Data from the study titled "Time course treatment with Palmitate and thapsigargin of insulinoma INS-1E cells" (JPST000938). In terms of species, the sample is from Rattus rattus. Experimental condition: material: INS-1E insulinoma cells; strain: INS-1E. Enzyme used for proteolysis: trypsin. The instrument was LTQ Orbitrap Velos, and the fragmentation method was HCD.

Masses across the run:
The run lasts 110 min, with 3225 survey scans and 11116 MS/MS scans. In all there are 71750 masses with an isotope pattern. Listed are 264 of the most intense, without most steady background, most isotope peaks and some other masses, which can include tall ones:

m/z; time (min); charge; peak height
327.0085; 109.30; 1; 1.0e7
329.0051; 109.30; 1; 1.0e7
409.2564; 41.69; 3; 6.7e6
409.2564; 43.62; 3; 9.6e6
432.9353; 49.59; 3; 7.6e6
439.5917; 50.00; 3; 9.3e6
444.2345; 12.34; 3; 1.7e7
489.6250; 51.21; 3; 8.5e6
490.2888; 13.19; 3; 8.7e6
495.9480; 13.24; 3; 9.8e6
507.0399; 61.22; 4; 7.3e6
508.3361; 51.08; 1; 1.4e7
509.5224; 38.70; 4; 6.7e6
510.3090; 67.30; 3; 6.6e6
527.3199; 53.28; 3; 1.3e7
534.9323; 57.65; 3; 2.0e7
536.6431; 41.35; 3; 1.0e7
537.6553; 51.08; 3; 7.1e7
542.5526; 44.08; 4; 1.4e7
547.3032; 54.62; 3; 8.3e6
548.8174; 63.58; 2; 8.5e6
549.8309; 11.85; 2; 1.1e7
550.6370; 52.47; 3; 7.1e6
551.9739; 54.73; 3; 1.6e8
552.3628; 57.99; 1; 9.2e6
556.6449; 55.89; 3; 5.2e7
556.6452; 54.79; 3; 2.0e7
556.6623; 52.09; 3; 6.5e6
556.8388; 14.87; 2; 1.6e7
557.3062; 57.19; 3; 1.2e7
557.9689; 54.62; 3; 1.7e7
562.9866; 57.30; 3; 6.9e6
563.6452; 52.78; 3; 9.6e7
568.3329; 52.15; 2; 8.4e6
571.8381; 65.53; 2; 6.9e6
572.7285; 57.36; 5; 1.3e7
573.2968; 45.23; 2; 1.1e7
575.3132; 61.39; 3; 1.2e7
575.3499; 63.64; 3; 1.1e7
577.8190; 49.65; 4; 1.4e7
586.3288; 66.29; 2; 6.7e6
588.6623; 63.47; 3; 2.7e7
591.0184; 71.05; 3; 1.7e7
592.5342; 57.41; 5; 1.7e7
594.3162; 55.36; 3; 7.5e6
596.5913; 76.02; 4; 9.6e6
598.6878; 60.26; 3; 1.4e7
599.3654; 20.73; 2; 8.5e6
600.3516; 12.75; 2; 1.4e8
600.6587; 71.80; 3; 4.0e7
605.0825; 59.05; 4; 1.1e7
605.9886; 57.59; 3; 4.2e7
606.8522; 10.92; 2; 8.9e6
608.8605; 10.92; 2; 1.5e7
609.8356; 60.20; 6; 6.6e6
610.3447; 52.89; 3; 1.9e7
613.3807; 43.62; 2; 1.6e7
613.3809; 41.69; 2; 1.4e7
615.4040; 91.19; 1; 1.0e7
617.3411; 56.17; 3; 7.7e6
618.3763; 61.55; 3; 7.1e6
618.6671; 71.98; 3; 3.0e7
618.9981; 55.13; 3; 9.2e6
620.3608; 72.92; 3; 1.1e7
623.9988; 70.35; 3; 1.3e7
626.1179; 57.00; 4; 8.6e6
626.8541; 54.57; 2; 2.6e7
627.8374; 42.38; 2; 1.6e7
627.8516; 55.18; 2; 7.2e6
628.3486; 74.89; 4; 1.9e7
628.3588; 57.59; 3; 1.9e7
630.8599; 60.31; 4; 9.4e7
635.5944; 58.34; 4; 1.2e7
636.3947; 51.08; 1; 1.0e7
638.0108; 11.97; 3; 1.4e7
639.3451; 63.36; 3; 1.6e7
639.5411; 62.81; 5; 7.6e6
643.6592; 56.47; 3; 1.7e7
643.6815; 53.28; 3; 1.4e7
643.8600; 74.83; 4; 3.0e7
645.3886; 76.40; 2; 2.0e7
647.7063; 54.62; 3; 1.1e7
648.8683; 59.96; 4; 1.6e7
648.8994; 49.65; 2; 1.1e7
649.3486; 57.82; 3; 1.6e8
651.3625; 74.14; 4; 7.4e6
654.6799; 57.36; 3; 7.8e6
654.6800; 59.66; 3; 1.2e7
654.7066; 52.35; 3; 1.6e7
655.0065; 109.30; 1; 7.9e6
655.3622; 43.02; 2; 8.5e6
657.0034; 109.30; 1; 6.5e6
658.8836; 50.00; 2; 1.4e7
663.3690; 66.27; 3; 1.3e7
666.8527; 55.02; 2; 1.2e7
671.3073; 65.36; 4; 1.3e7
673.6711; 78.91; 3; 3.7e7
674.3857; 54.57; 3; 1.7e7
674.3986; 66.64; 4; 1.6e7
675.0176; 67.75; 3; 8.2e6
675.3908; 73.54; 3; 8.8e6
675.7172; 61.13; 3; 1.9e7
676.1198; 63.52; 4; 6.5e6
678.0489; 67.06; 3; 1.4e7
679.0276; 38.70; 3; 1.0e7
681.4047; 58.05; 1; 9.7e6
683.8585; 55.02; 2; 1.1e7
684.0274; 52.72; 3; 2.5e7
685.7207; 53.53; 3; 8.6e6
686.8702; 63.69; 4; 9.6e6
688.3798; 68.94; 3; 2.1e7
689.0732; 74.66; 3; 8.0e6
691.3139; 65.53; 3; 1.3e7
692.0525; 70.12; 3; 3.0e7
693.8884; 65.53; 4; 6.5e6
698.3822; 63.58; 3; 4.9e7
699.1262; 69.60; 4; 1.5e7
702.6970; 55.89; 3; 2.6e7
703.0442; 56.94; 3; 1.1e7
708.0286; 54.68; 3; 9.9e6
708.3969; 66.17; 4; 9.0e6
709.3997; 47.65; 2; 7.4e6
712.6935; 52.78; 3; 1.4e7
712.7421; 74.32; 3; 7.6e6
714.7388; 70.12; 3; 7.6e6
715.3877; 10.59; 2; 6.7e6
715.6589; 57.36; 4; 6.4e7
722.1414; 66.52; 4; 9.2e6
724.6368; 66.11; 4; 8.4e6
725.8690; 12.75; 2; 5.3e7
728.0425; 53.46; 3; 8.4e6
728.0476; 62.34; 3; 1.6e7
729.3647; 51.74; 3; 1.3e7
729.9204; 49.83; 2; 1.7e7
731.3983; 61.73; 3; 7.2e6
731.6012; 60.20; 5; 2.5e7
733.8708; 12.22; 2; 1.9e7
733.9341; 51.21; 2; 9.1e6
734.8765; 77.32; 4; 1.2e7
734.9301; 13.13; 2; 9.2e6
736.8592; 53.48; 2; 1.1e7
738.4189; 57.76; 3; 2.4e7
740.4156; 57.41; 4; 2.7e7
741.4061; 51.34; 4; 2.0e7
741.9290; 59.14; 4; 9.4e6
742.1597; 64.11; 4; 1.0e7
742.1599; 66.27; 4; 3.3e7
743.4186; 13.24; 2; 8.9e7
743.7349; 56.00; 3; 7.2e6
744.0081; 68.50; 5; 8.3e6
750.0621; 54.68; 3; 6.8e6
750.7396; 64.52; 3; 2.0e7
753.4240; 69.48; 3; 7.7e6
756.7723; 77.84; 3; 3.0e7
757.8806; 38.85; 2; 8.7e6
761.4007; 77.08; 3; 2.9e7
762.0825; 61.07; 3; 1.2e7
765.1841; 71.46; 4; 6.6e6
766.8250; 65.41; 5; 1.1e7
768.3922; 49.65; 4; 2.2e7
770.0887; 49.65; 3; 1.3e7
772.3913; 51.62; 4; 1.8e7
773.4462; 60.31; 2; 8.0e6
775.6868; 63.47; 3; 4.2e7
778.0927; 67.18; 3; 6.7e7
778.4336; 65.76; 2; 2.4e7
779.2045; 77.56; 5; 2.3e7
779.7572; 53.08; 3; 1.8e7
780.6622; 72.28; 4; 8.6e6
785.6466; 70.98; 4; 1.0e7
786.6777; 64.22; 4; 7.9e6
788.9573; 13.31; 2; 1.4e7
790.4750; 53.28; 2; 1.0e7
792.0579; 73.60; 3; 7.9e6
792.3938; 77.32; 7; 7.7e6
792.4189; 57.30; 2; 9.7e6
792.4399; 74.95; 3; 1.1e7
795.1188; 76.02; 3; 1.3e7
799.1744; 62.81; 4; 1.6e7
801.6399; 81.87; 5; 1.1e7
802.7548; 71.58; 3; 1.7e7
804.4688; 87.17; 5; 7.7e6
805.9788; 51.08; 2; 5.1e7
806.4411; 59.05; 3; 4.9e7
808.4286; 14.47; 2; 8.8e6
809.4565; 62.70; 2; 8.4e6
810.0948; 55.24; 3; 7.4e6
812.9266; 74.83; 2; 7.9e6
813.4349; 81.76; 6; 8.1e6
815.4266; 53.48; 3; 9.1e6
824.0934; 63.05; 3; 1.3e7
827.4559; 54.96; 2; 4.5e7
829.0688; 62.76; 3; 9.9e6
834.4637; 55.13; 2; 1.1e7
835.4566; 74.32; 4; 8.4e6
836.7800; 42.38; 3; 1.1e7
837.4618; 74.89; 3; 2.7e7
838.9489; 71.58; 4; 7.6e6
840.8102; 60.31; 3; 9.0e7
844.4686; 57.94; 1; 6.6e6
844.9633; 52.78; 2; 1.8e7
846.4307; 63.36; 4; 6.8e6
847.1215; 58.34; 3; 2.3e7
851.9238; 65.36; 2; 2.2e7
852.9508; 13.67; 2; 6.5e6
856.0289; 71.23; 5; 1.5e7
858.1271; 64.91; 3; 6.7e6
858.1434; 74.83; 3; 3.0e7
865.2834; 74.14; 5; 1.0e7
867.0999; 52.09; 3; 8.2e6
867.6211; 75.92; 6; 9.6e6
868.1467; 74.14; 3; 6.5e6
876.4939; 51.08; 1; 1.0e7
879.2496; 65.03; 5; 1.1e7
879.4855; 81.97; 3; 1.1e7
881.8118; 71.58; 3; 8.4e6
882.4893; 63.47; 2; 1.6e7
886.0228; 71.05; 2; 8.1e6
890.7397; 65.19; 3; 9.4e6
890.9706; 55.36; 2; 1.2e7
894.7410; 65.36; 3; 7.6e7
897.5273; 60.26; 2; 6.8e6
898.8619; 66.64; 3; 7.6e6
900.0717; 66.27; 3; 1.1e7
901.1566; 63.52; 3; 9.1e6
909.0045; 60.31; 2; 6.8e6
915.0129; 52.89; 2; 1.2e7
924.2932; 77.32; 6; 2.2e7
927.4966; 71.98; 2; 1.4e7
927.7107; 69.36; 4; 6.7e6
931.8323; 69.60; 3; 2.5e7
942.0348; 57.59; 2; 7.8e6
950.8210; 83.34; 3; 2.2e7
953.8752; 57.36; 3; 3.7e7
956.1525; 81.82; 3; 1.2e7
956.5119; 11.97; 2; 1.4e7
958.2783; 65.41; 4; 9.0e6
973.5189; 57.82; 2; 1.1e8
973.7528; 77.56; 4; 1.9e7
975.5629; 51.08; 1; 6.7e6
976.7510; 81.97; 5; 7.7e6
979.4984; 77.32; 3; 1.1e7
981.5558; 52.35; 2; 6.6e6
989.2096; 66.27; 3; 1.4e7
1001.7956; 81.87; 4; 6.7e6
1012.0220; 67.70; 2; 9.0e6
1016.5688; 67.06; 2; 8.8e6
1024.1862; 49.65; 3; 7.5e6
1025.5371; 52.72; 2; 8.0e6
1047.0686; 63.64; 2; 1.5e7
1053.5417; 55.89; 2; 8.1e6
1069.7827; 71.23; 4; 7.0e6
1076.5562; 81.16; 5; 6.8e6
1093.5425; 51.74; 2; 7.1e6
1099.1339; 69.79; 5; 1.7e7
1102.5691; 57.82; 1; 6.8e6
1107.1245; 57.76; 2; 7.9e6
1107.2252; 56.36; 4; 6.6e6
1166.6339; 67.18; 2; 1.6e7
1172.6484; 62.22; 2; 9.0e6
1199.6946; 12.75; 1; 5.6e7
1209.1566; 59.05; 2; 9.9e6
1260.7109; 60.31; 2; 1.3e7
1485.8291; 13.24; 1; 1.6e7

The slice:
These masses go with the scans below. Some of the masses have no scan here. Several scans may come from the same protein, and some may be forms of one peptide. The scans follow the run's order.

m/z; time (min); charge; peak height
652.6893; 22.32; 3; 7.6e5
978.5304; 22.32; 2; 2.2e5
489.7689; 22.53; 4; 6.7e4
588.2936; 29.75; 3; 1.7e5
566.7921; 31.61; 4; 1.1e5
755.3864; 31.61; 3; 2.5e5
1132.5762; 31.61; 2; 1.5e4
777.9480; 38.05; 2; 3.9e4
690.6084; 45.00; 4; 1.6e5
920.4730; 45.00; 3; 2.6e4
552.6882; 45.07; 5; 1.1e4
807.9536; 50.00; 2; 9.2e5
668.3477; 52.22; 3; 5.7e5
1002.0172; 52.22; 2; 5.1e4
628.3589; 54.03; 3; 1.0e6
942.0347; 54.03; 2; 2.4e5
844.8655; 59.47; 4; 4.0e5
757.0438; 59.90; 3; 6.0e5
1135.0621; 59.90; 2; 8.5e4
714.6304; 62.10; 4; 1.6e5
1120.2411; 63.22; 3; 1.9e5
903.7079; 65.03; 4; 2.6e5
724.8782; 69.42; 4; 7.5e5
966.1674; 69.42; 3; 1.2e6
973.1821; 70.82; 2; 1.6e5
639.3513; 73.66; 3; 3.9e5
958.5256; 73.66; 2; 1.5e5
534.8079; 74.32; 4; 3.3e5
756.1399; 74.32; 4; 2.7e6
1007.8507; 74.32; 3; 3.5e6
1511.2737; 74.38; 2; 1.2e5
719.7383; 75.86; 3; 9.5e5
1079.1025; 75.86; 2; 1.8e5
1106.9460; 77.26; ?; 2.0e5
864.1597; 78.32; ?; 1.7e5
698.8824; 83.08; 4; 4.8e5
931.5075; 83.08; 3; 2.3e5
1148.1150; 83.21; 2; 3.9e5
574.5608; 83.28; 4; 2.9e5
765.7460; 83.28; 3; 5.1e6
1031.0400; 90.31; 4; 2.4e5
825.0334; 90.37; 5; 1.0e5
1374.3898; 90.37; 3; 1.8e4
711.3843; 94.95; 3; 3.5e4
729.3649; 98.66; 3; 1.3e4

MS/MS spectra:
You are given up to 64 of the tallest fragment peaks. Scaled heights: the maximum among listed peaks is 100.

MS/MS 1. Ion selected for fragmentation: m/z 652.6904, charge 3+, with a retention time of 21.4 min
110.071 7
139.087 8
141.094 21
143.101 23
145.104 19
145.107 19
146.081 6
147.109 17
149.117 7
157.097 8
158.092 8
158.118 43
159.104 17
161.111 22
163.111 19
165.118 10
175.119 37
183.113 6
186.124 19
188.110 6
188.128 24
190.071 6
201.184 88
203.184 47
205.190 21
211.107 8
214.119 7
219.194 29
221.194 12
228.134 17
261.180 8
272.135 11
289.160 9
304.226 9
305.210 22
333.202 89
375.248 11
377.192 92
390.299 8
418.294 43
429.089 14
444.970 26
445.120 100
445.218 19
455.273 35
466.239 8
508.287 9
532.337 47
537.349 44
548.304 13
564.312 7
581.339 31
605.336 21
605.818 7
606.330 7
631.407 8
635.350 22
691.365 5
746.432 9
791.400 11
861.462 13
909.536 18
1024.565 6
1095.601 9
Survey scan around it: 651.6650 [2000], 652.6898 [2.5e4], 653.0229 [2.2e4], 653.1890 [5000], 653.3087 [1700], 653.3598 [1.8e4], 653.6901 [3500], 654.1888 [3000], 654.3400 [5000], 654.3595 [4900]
Peaks accounted for: 175.12: y1, 289.16: y2, 909.54: y5, 455.27: y5++, 1024.57: y6, 1095.60: y7, 548.30: y7++, 605.82: y8++, 418.29: b1, 532.34: b2, 631.41: b3, 746.43: b4, 861.46: b5, 158.09: y1-NH3, 272.14: y2-NH3, 390.30: a1, 305.21: intact tag
Peptide candidates:
* [iTRAQ8plex]-LNVDDADSTK[iTRAQ8plex]NR (confident, 99%)
Protein: Secretogranin-3 (Scg3, P47868, Rattus norvegicus)

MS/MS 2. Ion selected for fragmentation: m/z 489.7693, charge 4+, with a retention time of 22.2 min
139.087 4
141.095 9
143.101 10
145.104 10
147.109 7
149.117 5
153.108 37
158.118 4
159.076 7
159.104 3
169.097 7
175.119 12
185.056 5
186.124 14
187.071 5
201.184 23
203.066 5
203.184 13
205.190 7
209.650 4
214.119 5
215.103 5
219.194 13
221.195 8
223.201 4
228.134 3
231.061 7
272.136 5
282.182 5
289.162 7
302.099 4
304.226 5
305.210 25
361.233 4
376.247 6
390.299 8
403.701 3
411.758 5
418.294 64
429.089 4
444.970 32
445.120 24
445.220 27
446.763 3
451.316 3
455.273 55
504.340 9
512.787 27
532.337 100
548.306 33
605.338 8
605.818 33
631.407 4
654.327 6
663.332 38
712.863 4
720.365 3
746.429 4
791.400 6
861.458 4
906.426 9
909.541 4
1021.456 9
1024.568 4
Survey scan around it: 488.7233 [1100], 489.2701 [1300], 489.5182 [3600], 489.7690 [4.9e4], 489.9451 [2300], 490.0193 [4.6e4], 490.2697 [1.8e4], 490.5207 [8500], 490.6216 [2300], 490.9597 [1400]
The same neutral mass as scan 1, in a different charge state. Recurring here: scan 1's b5, y1, y2, y5, y5++, y6, y7++ and y8++.
Peaks accounted for: 175.12: y1, 289.16: y2, 361.23: y3++, 411.76: y4++, 909.54: y5, 455.27: y5++, 1024.57: y6, 512.79: y6++, 548.31: y7++, 605.82: y8++, 663.33: y9++, 712.86: y10++, 418.29: b1, 532.34: b2, 631.41: b3, 746.43: b4, 861.46: b5, 272.14: y2-NH3, 446.76: y5-NH3++, 654.33: y9-H2O++, 390.30: a1, 504.34: a2, 159.08: internal DA-CO, 185.06: internal DS-H2O, 186.12: internal NV-CO, 187.07: internal DA, 203.07: internal DS, 214.12: internal NV, 215.10: internal VD, 231.06: internal DD, 302.10: internal DDA, 305.21: intact tag
Peptide candidates:
* [iTRAQ8plex]-LNVDDADSTK[iTRAQ8plex]NR (confident, 99%)
Protein: Secretogranin-3 (Scg3, P47868, Rattus norvegicus)

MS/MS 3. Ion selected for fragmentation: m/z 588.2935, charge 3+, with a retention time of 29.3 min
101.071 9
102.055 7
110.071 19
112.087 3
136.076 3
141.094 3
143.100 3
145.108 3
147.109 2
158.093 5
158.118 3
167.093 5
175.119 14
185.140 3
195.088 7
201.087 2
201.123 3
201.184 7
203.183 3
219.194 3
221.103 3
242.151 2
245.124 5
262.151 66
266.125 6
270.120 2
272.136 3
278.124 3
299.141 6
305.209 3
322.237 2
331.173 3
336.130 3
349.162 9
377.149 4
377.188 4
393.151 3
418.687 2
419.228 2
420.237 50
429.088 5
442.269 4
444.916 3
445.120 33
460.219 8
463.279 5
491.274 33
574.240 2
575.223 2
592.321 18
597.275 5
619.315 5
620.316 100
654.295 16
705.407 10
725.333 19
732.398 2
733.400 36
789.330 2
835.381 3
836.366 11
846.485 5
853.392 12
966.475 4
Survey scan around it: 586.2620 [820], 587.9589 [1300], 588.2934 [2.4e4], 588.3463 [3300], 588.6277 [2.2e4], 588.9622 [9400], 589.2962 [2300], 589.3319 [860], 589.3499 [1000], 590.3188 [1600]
Peaks accounted for: 175.12: y1, 262.15: y2, 789.33: y7, 420.24: b1, 491.27: b2, 620.32: b3, 733.40: b4, 846.49: b5, 158.09: y1-NH3, 245.12: y2-NH3, 460.22: y4-CH4SO, 597.28: y5-CH4SO, 654.30: y6-CH4SO, 725.33: y7-CH4SO, 853.39: y8-CH4SO, 966.48: y9-CH4SO, 463.28: a2, 592.32: a3, 705.41: a4, 167.09: internal GH-CO, 195.09: internal GH, 201.09: internal AE, 242.15: internal IQ, 266.13: internal AGH, 101.07: immonium Q, 102.06: immonium E, 110.07: immonium H, 112.09: immonium R-NH3, 305.21: intact tag
Peptide candidates:
* [iTRAQ8plex]-DAELIQAGHM[Oxidation]DSR (confident, 99%)
Protein: Bromodomain containing 8 (Brd8, A0A8I6ATL0, Rattus norvegicus)

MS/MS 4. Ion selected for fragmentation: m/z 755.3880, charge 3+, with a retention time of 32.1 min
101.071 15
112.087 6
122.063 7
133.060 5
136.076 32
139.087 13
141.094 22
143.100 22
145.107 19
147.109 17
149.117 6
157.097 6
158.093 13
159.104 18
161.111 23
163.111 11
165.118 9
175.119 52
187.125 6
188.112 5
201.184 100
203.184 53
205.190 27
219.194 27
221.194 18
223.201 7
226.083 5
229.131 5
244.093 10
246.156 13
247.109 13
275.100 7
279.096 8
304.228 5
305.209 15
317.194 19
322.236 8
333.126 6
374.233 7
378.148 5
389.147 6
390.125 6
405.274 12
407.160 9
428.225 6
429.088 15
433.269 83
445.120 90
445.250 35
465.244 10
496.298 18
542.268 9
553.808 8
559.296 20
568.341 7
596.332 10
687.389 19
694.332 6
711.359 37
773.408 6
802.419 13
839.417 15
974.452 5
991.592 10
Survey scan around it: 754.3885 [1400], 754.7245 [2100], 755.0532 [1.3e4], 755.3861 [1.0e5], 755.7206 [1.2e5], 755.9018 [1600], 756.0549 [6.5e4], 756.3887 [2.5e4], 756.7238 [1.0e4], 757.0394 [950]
Peaks accounted for: 175.12: y1, 246.16: y2, 317.19: y3, 159.10: y3++, 445.25: y4, 559.30: y5, 991.59: y6, 496.30: y6++, 553.81: y7++, 433.27: b1, 596.33: b2, 711.36: b3, 839.42: b4, 158.09: y1-NH3, 229.13: y2-NH3, 428.23: y4-NH3, 542.27: y5-NH3, 694.33: b3-NH3, 405.27: a1, 568.34: a2, 407.16: internal YDQ, 101.07: immonium Q, 112.09: immonium R-NH3, 136.08: immonium Y, 305.21: intact tag
Peptide candidates:
* [iTRAQ8plex]-QYDQFGDDK[iTRAQ8plex]NQAAR (confident, 99%)
Protein: DnaJ (Hsp40) homolog, subfamily B, member 12 (Dnajb12, Q5FVC4, Rattus norvegicus)

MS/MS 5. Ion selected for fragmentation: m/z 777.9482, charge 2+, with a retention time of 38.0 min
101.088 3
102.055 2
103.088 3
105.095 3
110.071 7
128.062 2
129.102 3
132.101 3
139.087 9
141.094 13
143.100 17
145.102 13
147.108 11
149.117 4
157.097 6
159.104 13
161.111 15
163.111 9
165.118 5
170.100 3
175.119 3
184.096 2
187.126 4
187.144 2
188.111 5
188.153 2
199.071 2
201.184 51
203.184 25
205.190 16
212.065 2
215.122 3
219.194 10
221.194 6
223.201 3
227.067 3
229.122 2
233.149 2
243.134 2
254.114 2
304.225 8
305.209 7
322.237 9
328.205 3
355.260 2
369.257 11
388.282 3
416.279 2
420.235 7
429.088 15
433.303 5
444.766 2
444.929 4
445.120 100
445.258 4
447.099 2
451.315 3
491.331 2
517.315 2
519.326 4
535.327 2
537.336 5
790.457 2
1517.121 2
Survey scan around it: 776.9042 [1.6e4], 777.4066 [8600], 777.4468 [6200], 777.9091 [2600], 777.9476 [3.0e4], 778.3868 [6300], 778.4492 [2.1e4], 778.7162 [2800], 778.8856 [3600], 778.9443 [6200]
Peaks accounted for: none
Peptide candidates: unidentified

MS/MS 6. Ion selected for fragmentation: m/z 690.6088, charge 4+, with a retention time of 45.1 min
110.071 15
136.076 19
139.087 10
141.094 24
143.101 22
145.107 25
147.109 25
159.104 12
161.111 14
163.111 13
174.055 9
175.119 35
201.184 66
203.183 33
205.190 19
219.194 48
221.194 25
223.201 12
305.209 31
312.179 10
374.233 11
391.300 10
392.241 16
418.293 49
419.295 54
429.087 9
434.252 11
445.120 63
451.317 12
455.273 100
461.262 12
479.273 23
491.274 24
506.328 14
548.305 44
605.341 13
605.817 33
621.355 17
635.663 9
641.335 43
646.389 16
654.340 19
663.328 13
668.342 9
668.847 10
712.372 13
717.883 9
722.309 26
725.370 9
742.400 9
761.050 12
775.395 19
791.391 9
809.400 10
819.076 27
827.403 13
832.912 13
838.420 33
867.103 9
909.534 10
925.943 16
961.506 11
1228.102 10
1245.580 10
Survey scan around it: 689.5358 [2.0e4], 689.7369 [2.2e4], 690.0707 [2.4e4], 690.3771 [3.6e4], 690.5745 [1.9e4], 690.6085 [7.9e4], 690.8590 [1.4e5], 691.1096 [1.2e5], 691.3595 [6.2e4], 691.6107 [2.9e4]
Compared with scan 1, the neutral mass is about 803.36 Da heavier. Recurring here: that scan's y1, y5, y5++, y7++ and y8++.
Peaks accounted for: 175.12: y1, 909.53: y5, 455.27: y5++, 548.31: y7++, 605.82: y8++, 663.33: y9++, 961.51: y14++, 641.34: y14+++, 761.05: y17+++, 392.24: b1, 479.27: b2, 838.42: b5, 668.34: b9++, 717.88: b10++, 775.40: b11++, 832.91: b12++, 925.94: b14++, 461.26: b2-H2O, 305.21: intact tag, 668.85: b9++ iso1
Peptide candidates:
* [iTRAQ8plex]-SSPFDNRLNVDDADSTK[iTRAQ8plex]NR (confident, 99%)
Protein: Secretogranin-3 (Scg3, P47868, Rattus norvegicus)

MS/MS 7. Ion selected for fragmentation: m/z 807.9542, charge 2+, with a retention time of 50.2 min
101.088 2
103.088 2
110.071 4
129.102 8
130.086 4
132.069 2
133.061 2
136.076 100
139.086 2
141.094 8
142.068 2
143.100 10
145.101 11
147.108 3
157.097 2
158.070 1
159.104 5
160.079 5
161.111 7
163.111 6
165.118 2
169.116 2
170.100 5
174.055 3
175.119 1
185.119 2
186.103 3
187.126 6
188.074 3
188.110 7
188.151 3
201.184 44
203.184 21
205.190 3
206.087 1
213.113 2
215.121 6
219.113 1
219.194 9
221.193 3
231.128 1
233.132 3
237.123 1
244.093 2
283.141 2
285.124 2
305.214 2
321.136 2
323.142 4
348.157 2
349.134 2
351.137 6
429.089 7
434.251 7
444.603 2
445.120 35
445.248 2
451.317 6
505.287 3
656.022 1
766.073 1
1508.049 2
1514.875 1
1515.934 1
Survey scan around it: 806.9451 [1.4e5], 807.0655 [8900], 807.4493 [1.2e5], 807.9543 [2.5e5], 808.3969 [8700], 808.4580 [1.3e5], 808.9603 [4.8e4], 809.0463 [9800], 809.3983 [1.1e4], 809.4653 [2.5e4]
Peaks accounted for: none
Peptide candidates: no reliable match

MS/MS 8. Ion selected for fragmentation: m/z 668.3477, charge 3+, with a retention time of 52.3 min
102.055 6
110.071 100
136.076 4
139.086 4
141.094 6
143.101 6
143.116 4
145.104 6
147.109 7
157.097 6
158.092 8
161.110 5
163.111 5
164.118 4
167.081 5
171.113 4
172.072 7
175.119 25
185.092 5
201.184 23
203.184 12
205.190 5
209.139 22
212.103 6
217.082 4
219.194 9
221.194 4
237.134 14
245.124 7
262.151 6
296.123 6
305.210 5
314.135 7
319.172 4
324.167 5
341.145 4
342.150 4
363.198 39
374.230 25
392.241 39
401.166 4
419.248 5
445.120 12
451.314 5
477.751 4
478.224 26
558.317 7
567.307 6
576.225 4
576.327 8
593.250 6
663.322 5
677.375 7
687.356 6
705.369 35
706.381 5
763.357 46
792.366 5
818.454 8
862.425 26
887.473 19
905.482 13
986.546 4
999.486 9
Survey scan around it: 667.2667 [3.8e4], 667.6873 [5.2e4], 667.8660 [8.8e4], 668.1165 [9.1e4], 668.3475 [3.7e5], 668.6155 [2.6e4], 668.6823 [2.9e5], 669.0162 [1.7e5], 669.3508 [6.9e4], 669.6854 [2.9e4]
Peaks accounted for: 175.12: y1, 262.15: y2, 363.20: y3, 478.22: y4, 593.25: y5, 763.36: y7, 862.43: y8, 999.49: y9, 392.24: b1, 576.33: b3, 705.37: b4, 818.45: b5, 905.48: b6, 158.09: y1-NH3, 245.12: y2-NH3, 576.23: y5-NH3, 558.32: b3-H2O, 687.36: b4-H2O, 887.47: b6-H2O, 986.55: b7-H2O, 677.38: a4, 143.12: internal GI-CO, 157.10: internal VG, 167.08: internal PS-H2O, 171.11: internal GI, 185.09: internal PS, 209.14: internal VH-CO, 217.08: internal SE, 237.13: internal VH, 296.12: internal PSE-H2O, 314.14: internal PSE, 324.17: internal SVH, 401.17: internal GIDD, 102.06: immonium E, 110.07: immonium H, 305.21: intact tag, 706.38: b4 iso1
Peptide candidates:
* [iTRAQ8plex]-SPSEISVHVGIDDTSR (confident, 99%)
Protein: Copper-transporting ATPase 1 (Atp7a, P70705, Rattus norvegicus)

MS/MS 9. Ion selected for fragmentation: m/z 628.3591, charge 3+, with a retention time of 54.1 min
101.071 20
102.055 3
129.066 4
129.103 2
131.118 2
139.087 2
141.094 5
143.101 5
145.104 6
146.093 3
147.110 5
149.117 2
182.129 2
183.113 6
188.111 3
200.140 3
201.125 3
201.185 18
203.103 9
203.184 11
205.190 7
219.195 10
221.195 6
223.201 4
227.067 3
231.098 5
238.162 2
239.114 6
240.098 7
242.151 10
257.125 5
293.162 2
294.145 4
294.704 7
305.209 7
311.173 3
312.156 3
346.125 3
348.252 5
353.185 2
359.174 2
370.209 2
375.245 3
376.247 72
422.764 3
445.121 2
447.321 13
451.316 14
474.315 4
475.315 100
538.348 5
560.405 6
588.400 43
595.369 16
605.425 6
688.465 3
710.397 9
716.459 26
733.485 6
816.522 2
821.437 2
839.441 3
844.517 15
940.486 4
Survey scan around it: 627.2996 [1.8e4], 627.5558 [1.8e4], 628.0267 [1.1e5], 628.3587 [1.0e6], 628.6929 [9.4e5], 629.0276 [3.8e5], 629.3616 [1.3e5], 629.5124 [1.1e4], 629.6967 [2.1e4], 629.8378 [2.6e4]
Peaks accounted for: 451.32: y1, 538.35: y2, 595.37: y3, 710.40: y4, 839.44: y5, 940.49: y6, 376.25: b1, 475.32: b2, 588.40: b3, 716.46: b4, 844.52: b5, 348.25: a1, 447.32: a2, 560.41: a3, 688.47: a4, 816.52: a5, 183.11: internal VT-H2O, 201.13: internal VT, 203.10: internal TE-CO, 231.10: internal TE, 242.15: internal LQ, 257.13: internal QQ, 346.13: internal TED, 370.21: internal LQQ, 101.07: immonium Q, 102.06: immonium E, 305.21: intact tag
Peptide candidates:
* [iTRAQ8plex]-AVLQQVTEDGSK[iTRAQ8plex] (confident, 99%)
Protein: Probable arginine--tRNA ligase, mitochondrial (Rars2, B0BNA3, Rattus norvegicus)

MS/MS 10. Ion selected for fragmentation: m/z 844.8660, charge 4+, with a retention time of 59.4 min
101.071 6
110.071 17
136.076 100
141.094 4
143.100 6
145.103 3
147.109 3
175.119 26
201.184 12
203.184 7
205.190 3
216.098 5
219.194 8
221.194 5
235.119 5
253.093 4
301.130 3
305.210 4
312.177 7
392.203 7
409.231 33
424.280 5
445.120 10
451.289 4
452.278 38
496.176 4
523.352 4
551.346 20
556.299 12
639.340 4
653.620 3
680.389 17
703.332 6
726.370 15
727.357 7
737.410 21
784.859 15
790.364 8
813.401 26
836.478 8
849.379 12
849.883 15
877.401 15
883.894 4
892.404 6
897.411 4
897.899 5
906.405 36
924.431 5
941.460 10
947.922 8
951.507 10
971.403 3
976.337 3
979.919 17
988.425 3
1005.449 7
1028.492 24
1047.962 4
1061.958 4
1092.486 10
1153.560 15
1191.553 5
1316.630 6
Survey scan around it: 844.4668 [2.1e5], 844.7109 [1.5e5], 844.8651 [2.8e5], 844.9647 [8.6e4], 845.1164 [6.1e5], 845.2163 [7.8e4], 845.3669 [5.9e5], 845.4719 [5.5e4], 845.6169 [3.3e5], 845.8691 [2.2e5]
Peaks accounted for: 175.12: y1, 312.18: y2, 409.23: y3, 556.30: y4, 703.33: y5, 235.12: y5+++, 790.36: y6, 877.40: y7, 1005.45: y8, 1092.49: y9, 452.28: b1, 551.35: b2, 680.39: b3, 737.41: b4, 836.48: b5, 951.51: b6, 1153.56: b8, 1316.63: b9, 727.36: b10++, 784.86: b11++, 849.38: b12++, 906.41: b13++, 979.92: b14++, 392.20: y3-NH3, 639.34: y5-CH4SO, 726.37: y6-CH4SO, 813.40: y7-CH4SO, 941.46: y8-CH4SO, 988.43: y8-NH3, 1028.49: y9-CH4SO, 1191.55: y10-CH4SO, 897.41: b13-H2O++, 897.90: b13-NH3++, 971.40: b14-NH3++, 424.28: a1, 523.35: a2, 216.10: internal SQ, 253.09: internal HD, 301.13: internal YH, 496.18: internal HDEN, 101.07: immonium Q, 110.07: immonium H, 136.08: immonium Y, 305.21: intact tag, 849.88: b12++ iso1
Peptide candidates:
* [iTRAQ8plex]-FVEGVDSDYHDENM[Oxidation]YYSQSSM[Oxidation]FPHR (confident, 99%)
Protein: CCR4-NOT transcription complex, subunit 2 (Cnot2, A0A8I5Y9U2, Rattus norvegicus)

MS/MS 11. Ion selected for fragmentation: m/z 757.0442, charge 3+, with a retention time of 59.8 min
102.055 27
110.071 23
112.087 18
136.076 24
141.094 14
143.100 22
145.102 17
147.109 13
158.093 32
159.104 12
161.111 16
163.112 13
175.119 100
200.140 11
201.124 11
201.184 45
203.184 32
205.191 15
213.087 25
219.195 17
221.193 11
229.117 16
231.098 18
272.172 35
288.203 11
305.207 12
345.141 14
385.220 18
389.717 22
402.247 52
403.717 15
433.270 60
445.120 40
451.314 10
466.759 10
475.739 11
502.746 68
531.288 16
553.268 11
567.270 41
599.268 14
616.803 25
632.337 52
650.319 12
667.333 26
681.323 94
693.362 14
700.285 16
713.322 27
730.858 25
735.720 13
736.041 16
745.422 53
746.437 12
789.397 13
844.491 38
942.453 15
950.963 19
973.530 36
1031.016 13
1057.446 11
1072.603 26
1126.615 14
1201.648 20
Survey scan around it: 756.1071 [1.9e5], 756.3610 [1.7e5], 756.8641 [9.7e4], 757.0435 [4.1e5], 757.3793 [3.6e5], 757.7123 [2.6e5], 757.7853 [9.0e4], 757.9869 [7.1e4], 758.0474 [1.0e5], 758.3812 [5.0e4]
Peaks accounted for: 175.12: y1, 288.20: y2, 402.25: y3, 531.29: y4, 632.34: y5, 745.42: y6, 844.49: y7, 973.53: y8, 1072.60: y9, 1201.65: y10, 433.27: b1, 650.32: b3, 403.72: b4++, 599.27: b7++, 713.32: b9++, 158.09: y1-NH3, 385.22: y3-NH3, 789.40: b4-NH3, 735.72: p-CH4SO+++, 345.14: internal TEN, 102.06: immonium E, 112.09: immonium R-NH3, 746.44: y6 iso1
Peptide candidates:
* [iTRAQ8plex]-QC[Carbamidomethyl]GRM[Oxidation]DEVEVLTENLR (confident, 99%)
Protein: Rabenosyn, RAB effector (Rbsn, D3ZL11, Rattus norvegicus)

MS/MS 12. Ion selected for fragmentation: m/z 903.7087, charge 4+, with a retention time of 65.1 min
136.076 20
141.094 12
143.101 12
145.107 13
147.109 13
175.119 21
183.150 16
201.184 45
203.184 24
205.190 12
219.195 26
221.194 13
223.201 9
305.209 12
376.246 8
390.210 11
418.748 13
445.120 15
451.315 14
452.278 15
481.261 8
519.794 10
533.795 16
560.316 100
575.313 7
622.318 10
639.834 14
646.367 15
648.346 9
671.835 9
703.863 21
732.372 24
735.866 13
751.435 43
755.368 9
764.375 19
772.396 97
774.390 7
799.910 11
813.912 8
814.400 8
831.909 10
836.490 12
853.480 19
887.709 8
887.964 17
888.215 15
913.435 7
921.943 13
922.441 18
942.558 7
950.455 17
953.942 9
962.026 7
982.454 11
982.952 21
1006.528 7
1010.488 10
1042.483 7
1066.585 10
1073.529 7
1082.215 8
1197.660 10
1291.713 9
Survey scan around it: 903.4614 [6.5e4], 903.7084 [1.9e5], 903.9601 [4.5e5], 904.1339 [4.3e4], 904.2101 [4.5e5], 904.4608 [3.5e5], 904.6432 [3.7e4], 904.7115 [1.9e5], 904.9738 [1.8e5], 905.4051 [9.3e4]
Peaks accounted for: 175.12: y1, 390.21: y3, 560.32: y5, 772.40: y7, 646.37: y9++, 751.44: y11++, 853.48: y13++, 452.28: b1, 836.49: b4, 418.75: b4++, 1066.59: b6, 533.80: b6++, 671.84: b8++, 735.87: b9++, 764.38: b10++, 953.94: b13++, 982.45: b14++, 755.37: y7-NH3, 887.71: p-CH4SO++++, 942.56: internal PISK[iTRAQ8plex]PD, 136.08: immonium Y, 305.21: intact tag, 887.96: p-CH4SO++++ iso1, 888.22: p-CH4SO++++ iso2, 982.95: b14++ iso1
Peptide candidates:
* [iTRAQ8plex]-FLRDTEM[Oxidation]EQGYTDGFPISK[iTRAQ8plex]PDGISQR (confident, 99%)
Protein: Zinc finger protein 655 (Zfp655, A0A0G2K1X7, Rattus norvegicus)

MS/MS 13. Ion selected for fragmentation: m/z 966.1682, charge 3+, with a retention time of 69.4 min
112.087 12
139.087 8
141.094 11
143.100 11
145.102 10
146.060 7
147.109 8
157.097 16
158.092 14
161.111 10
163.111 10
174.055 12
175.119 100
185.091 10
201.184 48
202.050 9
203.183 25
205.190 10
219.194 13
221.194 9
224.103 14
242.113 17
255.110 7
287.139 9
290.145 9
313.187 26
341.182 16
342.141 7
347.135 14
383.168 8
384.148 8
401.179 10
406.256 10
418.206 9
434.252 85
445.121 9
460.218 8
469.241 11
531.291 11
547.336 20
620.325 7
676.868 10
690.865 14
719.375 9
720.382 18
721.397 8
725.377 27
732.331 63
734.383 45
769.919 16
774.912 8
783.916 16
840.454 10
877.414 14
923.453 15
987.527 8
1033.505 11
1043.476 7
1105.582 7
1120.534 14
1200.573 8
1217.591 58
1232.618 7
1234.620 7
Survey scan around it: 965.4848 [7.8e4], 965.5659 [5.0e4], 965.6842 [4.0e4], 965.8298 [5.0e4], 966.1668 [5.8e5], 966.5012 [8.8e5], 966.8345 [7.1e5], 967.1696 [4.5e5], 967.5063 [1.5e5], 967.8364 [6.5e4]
Peaks accounted for: 175.12: y1, 290.15: y2, 418.21: y3, 531.29: y4, 877.41: y6, 1033.51: y8, 1120.53: y9, 1217.59: y10, 987.53: y17++, 434.25: b1, 547.34: b2, 721.40: b4, 923.45: b6, 690.87: b10++, 734.38: b11++, 783.92: b12++, 840.45: b13++, 158.09: y1-NH3, 401.18: y3-NH3, 732.33: y5-NH3, 1200.57: y10-NH3, 725.38: b11-H2O++, 774.91: b12-H2O++, 406.26: a1, 157.10: internal GV, 185.09: internal PS, 224.10: internal PSG-H2O, 242.11: internal PSG, 341.18: internal PSGV, 347.14: internal QW[Dioxidation], 460.22: internal QW[Dioxidation]I, 469.24: internal PSGVQ, 112.09: immonium R-NH3
Peptide candidates:
* [iTRAQ8plex]-ELSSSDRSTLSVIPSGVQW[Dioxidation]IQDR (probable, 90%)
Protein: Sulfide:quinone oxidoreductase, mitochondrial (Sqor, A0A9K3Y7D1, Rattus norvegicus)

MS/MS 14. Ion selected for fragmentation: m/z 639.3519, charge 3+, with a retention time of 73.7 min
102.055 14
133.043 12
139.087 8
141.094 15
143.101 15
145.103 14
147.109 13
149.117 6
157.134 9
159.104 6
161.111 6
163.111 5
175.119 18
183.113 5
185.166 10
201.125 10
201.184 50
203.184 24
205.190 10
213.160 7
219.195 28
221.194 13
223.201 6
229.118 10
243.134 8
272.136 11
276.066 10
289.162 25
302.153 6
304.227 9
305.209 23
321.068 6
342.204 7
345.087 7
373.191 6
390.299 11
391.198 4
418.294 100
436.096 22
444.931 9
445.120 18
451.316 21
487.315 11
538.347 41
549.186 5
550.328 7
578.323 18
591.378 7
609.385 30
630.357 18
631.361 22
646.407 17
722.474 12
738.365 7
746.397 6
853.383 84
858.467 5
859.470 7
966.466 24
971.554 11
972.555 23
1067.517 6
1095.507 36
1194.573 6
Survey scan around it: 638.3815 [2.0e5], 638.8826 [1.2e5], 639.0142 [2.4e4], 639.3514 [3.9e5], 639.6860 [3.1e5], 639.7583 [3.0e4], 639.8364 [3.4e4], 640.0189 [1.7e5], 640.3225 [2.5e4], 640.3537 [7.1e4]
Peaks accounted for: 451.32: y1, 538.35: y2, 609.39: y3, 722.47: y4, 418.29: b1, 578.32: b2, 738.37: b3, 853.38: b4, 966.47: b5, 1095.51: b6, 1194.57: b7, 591.38: y3-H2O, 390.30: a1, 550.33: a2, 1067.52: a6, 185.17: internal VL-CO, 201.13: internal DL-CO, 213.16: internal VL, 229.12: internal DL, 243.13: internal LE, 276.07: internal C[Carbamidomethyl]D, 321.07: internal C[Carbamidomethyl]C[Carbamidomethyl], 342.20: internal LEV, 436.10: internal C[Carbamidomethyl]C[Carbamidomethyl]D, 549.19: internal C[Carbamidomethyl]C[Carbamidomethyl]DL, 102.06: immonium E, 133.04: immonium C(cam), 305.21: intact tag
Peptide candidates:
* [iTRAQ8plex]-IC[Carbamidomethyl]C[Carbamidomethyl]DLEVLASK[iTRAQ8plex] (confident, 99%)
Protein: Propionyl-CoA carboxylase beta chain, mitochondrial (Pccb, P07633, Rattus norvegicus)

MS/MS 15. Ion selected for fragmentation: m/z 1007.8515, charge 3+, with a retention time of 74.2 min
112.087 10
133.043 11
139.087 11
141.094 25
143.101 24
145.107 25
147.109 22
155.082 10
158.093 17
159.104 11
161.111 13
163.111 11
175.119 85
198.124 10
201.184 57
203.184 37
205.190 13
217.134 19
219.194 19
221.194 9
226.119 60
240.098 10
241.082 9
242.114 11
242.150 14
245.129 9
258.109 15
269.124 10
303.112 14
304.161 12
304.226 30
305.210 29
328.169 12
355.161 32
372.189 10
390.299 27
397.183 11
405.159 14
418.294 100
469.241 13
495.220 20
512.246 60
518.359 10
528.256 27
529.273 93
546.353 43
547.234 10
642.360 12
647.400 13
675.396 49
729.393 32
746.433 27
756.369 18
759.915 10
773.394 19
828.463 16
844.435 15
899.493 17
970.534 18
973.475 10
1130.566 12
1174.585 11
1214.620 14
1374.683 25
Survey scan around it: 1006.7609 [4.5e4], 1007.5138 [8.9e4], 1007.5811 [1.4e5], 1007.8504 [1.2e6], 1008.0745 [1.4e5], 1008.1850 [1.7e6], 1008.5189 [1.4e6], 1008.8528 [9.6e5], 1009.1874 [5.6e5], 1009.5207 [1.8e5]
Peaks accounted for: 175.12: y1, 304.16: y2, 529.27: y4, 642.36: y5, 729.39: y6, 828.46: y7, 899.49: y8, 970.53: y9, 1130.57: y10, 1374.68: y12, 418.29: b1, 546.35: b2, 675.40: b3, 746.43: b4, 759.92: b11++, 158.09: y1-NH3, 512.25: y4-NH3, 390.30: a1, 518.36: a2, 647.40: a3, 155.08: internal PG, 198.12: internal PQ-CO, 217.13: internal PF-CO, 226.12: internal PQ, 240.10: internal QE-H2O, 242.11: internal PGS, 242.15: internal AAV, 245.13: internal PF, 258.11: internal QE, 303.11: internal C[Carbamidomethyl]AA, 355.16: internal PQE, 405.16: internal PFC[Carbamidomethyl], 547.23: internal PFC[Carbamidomethyl]AA, 112.09: immonium R-NH3, 133.04: immonium C(cam), 305.21: intact tag
Peptide candidates:
* [iTRAQ8plex]-LQEAPGSFRLDEPFC[Carbamidomethyl]AAVSIPQER (confident, 99%)
Protein: von Willebrand factor A domain containing 5B2 (Vwa5b2, D4A7U5, Rattus norvegicus)

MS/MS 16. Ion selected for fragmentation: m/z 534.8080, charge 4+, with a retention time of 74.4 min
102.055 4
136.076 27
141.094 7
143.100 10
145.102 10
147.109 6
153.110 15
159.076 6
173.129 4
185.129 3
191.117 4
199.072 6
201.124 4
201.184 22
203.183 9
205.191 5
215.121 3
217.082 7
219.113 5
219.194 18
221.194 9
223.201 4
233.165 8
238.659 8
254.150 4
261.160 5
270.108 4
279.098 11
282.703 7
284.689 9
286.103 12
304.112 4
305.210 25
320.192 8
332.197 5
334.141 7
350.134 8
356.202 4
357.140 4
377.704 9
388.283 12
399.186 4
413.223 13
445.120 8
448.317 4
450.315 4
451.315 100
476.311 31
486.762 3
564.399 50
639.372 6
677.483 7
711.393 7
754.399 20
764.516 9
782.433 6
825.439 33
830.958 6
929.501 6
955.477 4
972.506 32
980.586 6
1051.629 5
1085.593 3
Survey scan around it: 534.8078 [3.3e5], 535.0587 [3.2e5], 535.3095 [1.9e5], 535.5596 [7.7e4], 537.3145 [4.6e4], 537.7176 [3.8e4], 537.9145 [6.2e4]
Peaks accounted for: none
Peptide candidates: unassigned

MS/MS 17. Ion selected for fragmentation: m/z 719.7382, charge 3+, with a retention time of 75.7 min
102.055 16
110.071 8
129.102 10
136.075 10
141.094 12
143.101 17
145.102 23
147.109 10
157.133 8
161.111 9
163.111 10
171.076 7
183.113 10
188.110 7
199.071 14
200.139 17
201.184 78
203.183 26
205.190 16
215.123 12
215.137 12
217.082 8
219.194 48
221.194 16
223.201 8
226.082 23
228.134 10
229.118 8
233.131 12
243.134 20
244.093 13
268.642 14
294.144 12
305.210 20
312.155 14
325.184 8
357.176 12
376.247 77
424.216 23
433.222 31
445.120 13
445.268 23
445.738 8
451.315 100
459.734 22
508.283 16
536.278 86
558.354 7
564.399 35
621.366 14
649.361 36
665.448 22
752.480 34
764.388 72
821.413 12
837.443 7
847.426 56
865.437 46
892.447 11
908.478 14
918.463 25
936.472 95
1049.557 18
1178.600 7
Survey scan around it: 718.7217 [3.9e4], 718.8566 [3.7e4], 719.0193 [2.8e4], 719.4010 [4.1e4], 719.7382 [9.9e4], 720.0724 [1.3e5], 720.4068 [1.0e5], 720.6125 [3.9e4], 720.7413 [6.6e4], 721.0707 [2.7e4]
Peaks accounted for: 451.32: y1, 564.40: y2, 665.45: y3, 752.48: y4, 376.25: b1, 536.28: b2, 649.36: b3, 764.39: b4, 865.44: b5, 936.47: b6, 1049.56: b7, 1178.60: b8, 847.43: b5-H2O, 918.46: b6-H2O, 508.28: a2, 621.37: a3, 837.44: a5, 908.48: a6, 199.07: internal DT-H2O, 200.14: internal NL-CO, 215.14: internal TL, 217.08: internal DT, 226.08: internal EN-H2O, 228.13: internal NL, 229.12: internal ID, 243.13: internal LE, 244.09: internal EN, 357.18: internal LEN, 102.06: immonium E, 305.21: intact tag
Peptide candidates:
* [iTRAQ8plex]-AC[Carbamidomethyl]IDTALENLSTLK[iTRAQ8plex] (confident, 99%)
Protein: Fatty acid synthase (Fasn, P12785, Rattus norvegicus)

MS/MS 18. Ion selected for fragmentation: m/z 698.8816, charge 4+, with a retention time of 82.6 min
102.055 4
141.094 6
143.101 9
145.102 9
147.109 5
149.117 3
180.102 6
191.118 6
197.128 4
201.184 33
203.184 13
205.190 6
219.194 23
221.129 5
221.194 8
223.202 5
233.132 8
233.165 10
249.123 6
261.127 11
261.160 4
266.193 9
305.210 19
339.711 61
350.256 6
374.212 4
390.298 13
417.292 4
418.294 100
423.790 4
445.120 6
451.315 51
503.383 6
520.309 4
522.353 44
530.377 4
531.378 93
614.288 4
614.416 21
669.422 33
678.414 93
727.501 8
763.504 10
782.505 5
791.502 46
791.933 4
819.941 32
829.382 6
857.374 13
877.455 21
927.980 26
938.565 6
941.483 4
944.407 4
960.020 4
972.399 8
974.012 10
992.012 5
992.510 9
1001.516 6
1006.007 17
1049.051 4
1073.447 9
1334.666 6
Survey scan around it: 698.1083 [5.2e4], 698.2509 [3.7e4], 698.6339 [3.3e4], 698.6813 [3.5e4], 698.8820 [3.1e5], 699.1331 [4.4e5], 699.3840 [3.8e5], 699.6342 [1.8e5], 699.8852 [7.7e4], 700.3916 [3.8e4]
Peaks accounted for: 451.32: y1, 522.35: y2, 669.42: y3, 782.51: y4, 520.31: y6++, 819.94: y12++, 927.98: y14++, 1001.52: y15++, 418.29: b1, 531.38: b2, 678.41: b3, 791.50: b4, 938.57: b5, 877.46: b13++, 941.48: b14++, 1006.01: b15++, 992.51: y15-H2O++, 1049.05: y16-H2O++, 614.42: b3-CH4SO, 727.50: b4-CH4SO, 390.30: a1, 503.38: a2, 763.50: a4, 221.13: internal FT-CO, 233.13: internal IM[Oxidation]-CO, 233.17: internal LF-CO, 249.12: internal FT, 261.13: internal IM[Oxidation], 261.16: internal LF, 374.21: internal IM[Oxidation]L, 102.06: immonium E, 305.21: intact tag
Peptide candidates:
* [iTRAQ8plex]-IIM[Oxidation]LFTDGGEERAQEIFAK[iTRAQ8plex] (confident, 99%)
Protein: Calcium voltage-gated channel auxiliary subunit alpha2delta 1 (Cacna2d1, A0A0G2K8L7, Rattus norvegicus)

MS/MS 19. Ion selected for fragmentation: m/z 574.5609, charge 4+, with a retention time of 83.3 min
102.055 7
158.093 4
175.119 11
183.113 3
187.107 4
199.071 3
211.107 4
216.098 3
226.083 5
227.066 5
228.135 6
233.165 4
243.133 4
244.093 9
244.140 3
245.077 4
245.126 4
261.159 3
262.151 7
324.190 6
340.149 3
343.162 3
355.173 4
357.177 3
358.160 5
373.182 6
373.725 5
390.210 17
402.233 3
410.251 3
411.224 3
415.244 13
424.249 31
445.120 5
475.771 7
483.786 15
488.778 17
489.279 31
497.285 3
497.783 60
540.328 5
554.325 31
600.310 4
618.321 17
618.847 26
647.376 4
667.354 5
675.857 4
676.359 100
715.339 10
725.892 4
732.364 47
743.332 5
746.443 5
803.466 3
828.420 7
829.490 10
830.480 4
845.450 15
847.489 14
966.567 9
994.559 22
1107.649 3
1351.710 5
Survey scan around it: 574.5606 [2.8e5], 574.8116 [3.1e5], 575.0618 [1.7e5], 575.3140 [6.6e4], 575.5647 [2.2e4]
Peaks accounted for: 175.12: y1, 262.15: y2, 390.21: y3, 489.28: y4, 618.32: y5, 732.36: y6, 845.45: y7, 647.38: b3, 324.19: b3++, 746.44: b4, 373.73: b4++, 847.49: b5, 424.25: b5++, 994.56: b6, 497.78: b6++, 1107.65: b7, 554.33: b7++, 618.85: b8++, 1351.71: b9, 676.36: b9++, 725.89: b10++, 158.09: y1-NH3, 244.14: y2-H2O, 245.13: y2-NH3, 373.18: y3-NH3, 600.31: y5-H2O, 715.34: y6-NH3, 828.42: y7-NH3, 829.49: b5-H2O, 415.24: b5-H2O++, 488.78: b6-H2O++, 667.35: b9-H2O++, 966.57: a6, 216.10: internal QS, 226.08: internal NE-H2O, 227.07: internal ED-H2O, 228.14: internal LN, 233.17: internal FL-CO, 243.13: internal LE, 244.09: internal NE, 245.08: internal ED, 261.16: internal FL, 340.15: internal LED-H2O, 343.16: internal NEV, 357.18: internal LNE, 358.16: internal LED, 102.06: immonium E, 830.48: b5-H2O iso1
Peptide candidates:
* [iTRAQ8plex]-RGEVTFLEDVLNEVQSR (confident, 99%)
Protein: Probable arginine--tRNA ligase, mitochondrial (Rars2, B0BNA3, Rattus norvegicus)

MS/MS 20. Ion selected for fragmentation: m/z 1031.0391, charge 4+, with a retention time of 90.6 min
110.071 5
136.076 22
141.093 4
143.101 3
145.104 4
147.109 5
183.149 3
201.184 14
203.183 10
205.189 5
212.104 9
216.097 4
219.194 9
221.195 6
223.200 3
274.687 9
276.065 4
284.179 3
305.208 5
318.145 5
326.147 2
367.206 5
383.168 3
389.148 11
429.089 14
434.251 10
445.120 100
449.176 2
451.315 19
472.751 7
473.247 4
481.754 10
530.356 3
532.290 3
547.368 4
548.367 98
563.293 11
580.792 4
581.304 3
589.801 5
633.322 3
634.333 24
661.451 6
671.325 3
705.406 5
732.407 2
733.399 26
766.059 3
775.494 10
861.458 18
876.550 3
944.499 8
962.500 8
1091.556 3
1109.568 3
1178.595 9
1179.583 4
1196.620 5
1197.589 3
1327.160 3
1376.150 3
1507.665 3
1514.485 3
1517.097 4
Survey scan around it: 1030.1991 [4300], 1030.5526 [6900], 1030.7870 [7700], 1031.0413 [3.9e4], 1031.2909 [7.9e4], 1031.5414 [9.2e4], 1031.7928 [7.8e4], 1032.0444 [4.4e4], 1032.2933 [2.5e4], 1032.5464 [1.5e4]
Peaks accounted for: 451.32: y1, 548.37: y2, 274.69: y2++, 661.45: y3, 775.49: y4, 876.55: y5, 434.25: b1, 563.29: b2, 634.33: b3, 733.40: b4, 861.46: b5, 962.50: b6, 1109.57: b7, 1196.62: b8, 530.36: y2-H2O, 944.50: b6-H2O, 1091.56: b7-H2O, 1178.60: b8-H2O, 1179.58: b8-NH3, 705.41: a4, 212.10: internal PN, 216.10: internal NT, 276.07: internal C[Carbamidomethyl]D, 326.15: internal PNN, 383.17: internal GPNN, 389.15: internal LC[Carbamidomethyl]D, 110.07: immonium H, 136.08: immonium Y, 305.21: intact tag
Peptide candidates:
* [iTRAQ8plex]-EEAVQTFSYLC[Carbamidomethyl]DLIESNHPIVLGPNNTNLPK[iTRAQ8plex] (probable, 90%)
Protein: Importin 5 (Ipo5, A0ABK0LAL4, Rattus norvegicus)

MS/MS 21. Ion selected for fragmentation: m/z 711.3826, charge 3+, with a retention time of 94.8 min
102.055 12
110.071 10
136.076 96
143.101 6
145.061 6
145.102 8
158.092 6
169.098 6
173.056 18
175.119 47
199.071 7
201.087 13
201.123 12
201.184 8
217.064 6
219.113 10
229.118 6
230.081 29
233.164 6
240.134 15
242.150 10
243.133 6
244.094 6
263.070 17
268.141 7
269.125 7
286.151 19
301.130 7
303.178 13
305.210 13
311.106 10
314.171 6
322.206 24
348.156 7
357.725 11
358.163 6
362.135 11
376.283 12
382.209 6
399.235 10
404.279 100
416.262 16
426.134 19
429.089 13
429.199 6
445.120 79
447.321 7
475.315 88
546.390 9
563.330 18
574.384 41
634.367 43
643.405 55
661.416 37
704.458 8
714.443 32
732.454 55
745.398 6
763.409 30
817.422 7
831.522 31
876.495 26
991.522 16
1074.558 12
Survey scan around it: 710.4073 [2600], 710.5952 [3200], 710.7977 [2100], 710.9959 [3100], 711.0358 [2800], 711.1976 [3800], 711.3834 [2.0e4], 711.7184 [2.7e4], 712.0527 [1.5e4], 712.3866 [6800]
Peaks accounted for: 175.12: y1, 303.18: y2, 416.26: y3, 563.33: y4, 634.37: y5, 763.41: y6, 382.21: y6++, 876.50: y7, 991.52: y8, 404.28: b1, 475.32: b2, 574.38: b3, 661.42: b4, 732.45: b5, 831.52: b6, 158.09: y1-NH3, 286.15: y2-NH3, 399.24: y3-NH3, 745.40: y6-H2O, 1074.56: y9-CH4SO, 643.41: b4-H2O, 714.44: b5-H2O, 376.28: a1, 447.32: a2, 546.39: a3, 704.46: a5, 201.09: internal EA, 201.12: internal DL-CO, 219.11: internal AF, 229.12: internal DL, 242.15: internal LQ, 243.13: internal LE, 263.07: internal M[Oxidation]D, 311.11: internal YM[Oxidation], 314.17: internal LEA, 348.16: internal EAF, 358.16: internal DLE, 426.13: internal YM[Oxidation]D, 429.20: internal DLEA, 102.06: immonium E, 136.08: immonium Y, 305.21: intact tag
Peptide candidates:
* [iTRAQ8plex]-VAVSAVYM[Oxidation]DLEAFLQR (confident, 99%)
Protein: Exopolyphosphatase PRUNE1 (Prune1, Q6AYG3, Rattus norvegicus)

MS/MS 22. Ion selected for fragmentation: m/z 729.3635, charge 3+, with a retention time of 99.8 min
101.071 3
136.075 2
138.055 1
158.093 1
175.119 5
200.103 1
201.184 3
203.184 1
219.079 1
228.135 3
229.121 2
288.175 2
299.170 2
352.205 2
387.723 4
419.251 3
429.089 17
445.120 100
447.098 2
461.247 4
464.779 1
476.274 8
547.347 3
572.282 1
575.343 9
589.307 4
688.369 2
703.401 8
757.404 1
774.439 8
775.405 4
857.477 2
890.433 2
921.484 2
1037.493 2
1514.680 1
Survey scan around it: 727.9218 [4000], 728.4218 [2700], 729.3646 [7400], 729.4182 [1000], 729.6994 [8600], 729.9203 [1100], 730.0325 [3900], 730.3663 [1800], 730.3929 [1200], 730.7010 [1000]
Peaks accounted for: 175.12: y1, 461.25: y4, 589.31: y5, 688.37: y6, 775.41: y7, 890.43: y8, 1037.49: y9, 419.25: b1, 476.27: b2, 575.34: b3, 703.40: b4, 774.44: b5, 921.48: b6, 158.09: y1-NH3, 572.28: y5-NH3, 757.40: b5-NH3, 857.48: b6-CH4SO, 547.35: a3, 299.17: internal VQA, 101.07: immonium Q
Peptide candidates:
* [iTRAQ8plex]-NGVQAM[Oxidation]VEFDSVQSAQR (confident, 99%)
Protein: Heterogeneous nuclear ribonucleoprotein L (Hnrnpl, F1LQ48, Rattus norvegicus)

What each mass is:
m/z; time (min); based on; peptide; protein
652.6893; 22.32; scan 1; [iTRAQ8plex]-LNVDDADSTK[iTRAQ8plex]NR; Scg3
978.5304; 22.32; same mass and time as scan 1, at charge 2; [iTRAQ8plex]-LNVDDADSTK[iTRAQ8plex]NR; Scg3
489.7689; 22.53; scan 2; [iTRAQ8plex]-LNVDDADSTK[iTRAQ8plex]NR; Scg3
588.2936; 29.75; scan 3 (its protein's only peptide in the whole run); [iTRAQ8plex]-DAELIQAGHM[Oxidation]DSR; Brd8 (rests on one peptide)
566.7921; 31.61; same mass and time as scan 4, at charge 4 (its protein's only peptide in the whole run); [iTRAQ8plex]-QYDQFGDDK[iTRAQ8plex]NQAAR; Dnajb12 (rests on one peptide)
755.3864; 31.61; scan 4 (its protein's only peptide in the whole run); [iTRAQ8plex]-QYDQFGDDK[iTRAQ8plex]NQAAR; Dnajb12 (rests on one peptide)
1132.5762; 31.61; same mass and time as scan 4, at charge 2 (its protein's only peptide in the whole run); [iTRAQ8plex]-QYDQFGDDK[iTRAQ8plex]NQAAR; Dnajb12 (rests on one peptide)
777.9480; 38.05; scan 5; unlabelled; -
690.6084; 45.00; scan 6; [iTRAQ8plex]-SSPFDNRLNVDDADSTK[iTRAQ8plex]NR; Scg3
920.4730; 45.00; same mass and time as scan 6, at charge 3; [iTRAQ8plex]-SSPFDNRLNVDDADSTK[iTRAQ8plex]NR; Scg3
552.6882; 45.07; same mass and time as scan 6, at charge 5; [iTRAQ8plex]-SSPFDNRLNVDDADSTK[iTRAQ8plex]NR; Scg3
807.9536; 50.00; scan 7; unlabelled; -
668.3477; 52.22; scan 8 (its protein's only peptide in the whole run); [iTRAQ8plex]-SPSEISVHVGIDDTSR; Atp7a (rests on one peptide)
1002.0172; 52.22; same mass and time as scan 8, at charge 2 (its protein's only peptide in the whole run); [iTRAQ8plex]-SPSEISVHVGIDDTSR; Atp7a (rests on one peptide)
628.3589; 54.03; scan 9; [iTRAQ8plex]-AVLQQVTEDGSK[iTRAQ8plex]; Rars2
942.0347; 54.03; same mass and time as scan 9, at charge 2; [iTRAQ8plex]-AVLQQVTEDGSK[iTRAQ8plex]; Rars2
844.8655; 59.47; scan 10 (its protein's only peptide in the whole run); [iTRAQ8plex]-FVEGVDSDYHDENM[Oxidation]YYSQSSM[Oxidation]FPHR; Cnot2 (rests on one peptide)
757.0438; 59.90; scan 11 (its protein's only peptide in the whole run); [iTRAQ8plex]-QC[Carbamidomethyl]GRM[Oxidation]DEVEVLTENLR; Rbsn (rests on one peptide)
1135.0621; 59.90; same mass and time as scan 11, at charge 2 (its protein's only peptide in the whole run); [iTRAQ8plex]-QC[Carbamidomethyl]GRM[Oxidation]DEVEVLTENLR; Rbsn (rests on one peptide)
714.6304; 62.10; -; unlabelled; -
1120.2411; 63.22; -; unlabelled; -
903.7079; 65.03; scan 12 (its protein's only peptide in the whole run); [iTRAQ8plex]-FLRDTEM[Oxidation]EQGYTDGFPISK[iTRAQ8plex]PDGISQR; Zfp655 (rests on one peptide)
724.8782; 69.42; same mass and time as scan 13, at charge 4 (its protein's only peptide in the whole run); [iTRAQ8plex]-ELSSSDRSTLSVIPSGVQW[Dioxidation]IQDR; Sqor (rests on one peptide)
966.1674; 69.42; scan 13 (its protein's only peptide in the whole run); [iTRAQ8plex]-ELSSSDRSTLSVIPSGVQW[Dioxidation]IQDR; Sqor (rests on one peptide)
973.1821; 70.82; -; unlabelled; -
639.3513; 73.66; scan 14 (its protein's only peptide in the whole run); [iTRAQ8plex]-IC[Carbamidomethyl]C[Carbamidomethyl]DLEVLASK[iTRAQ8plex]; Pccb (rests on one peptide)
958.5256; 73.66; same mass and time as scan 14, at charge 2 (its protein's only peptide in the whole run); [iTRAQ8plex]-IC[Carbamidomethyl]C[Carbamidomethyl]DLEVLASK[iTRAQ8plex]; Pccb (rests on one peptide)
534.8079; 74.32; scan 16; unlabelled; -
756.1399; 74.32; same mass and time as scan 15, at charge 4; [iTRAQ8plex]-LQEAPGSFRLDEPFC[Carbamidomethyl]AAVSIPQER; Vwa5b2
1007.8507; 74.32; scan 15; [iTRAQ8plex]-LQEAPGSFRLDEPFC[Carbamidomethyl]AAVSIPQER; Vwa5b2
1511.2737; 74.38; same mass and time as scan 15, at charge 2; [iTRAQ8plex]-LQEAPGSFRLDEPFC[Carbamidomethyl]AAVSIPQER; Vwa5b2
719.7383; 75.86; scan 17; [iTRAQ8plex]-AC[Carbamidomethyl]IDTALENLSTLK[iTRAQ8plex]; Fasn
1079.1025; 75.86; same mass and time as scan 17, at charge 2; [iTRAQ8plex]-AC[Carbamidomethyl]IDTALENLSTLK[iTRAQ8plex]; Fasn
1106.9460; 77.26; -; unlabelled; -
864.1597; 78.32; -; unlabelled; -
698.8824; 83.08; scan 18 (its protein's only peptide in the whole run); [iTRAQ8plex]-IIM[Oxidation]LFTDGGEERAQEIFAK[iTRAQ8plex]; Cacna2d1 (rests on one peptide)
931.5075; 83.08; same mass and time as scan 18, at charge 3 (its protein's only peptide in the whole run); [iTRAQ8plex]-IIM[Oxidation]LFTDGGEERAQEIFAK[iTRAQ8plex]; Cacna2d1 (rests on one peptide)
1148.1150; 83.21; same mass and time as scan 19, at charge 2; [iTRAQ8plex]-RGEVTFLEDVLNEVQSR; Rars2
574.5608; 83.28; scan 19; [iTRAQ8plex]-RGEVTFLEDVLNEVQSR; Rars2
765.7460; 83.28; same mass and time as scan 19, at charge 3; [iTRAQ8plex]-RGEVTFLEDVLNEVQSR; Rars2
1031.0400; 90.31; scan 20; [iTRAQ8plex]-EEAVQTFSYLC[Carbamidomethyl]DLIESNHPIVLGPNNTNLPK[iTRAQ8plex]; Ipo5
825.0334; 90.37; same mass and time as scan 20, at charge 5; [iTRAQ8plex]-EEAVQTFSYLC[Carbamidomethyl]DLIESNHPIVLGPNNTNLPK[iTRAQ8plex]; Ipo5
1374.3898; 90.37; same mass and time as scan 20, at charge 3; [iTRAQ8plex]-EEAVQTFSYLC[Carbamidomethyl]DLIESNHPIVLGPNNTNLPK[iTRAQ8plex]; Ipo5
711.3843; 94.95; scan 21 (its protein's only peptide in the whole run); [iTRAQ8plex]-VAVSAVYM[Oxidation]DLEAFLQR; Prune1 (rests on one peptide)
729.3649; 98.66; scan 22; [iTRAQ8plex]-NGVQAM[Oxidation]VEFDSVQSAQR; Hnrnpl

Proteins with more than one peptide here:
- Scans 1, 2 and 6: 2 peptides of Secretogranin-3 (Scg3, P47868, Rattus norvegicus). These scans cover residues 99-117 of its 471 residues.
- Scans 9 and 19: 2 peptides of Probable arginine--tRNA ligase, mitochondrial (Rars2, B0BNA3, Rattus norvegicus). These scans cover residues 100-111 and 387-403 of its 578 residues.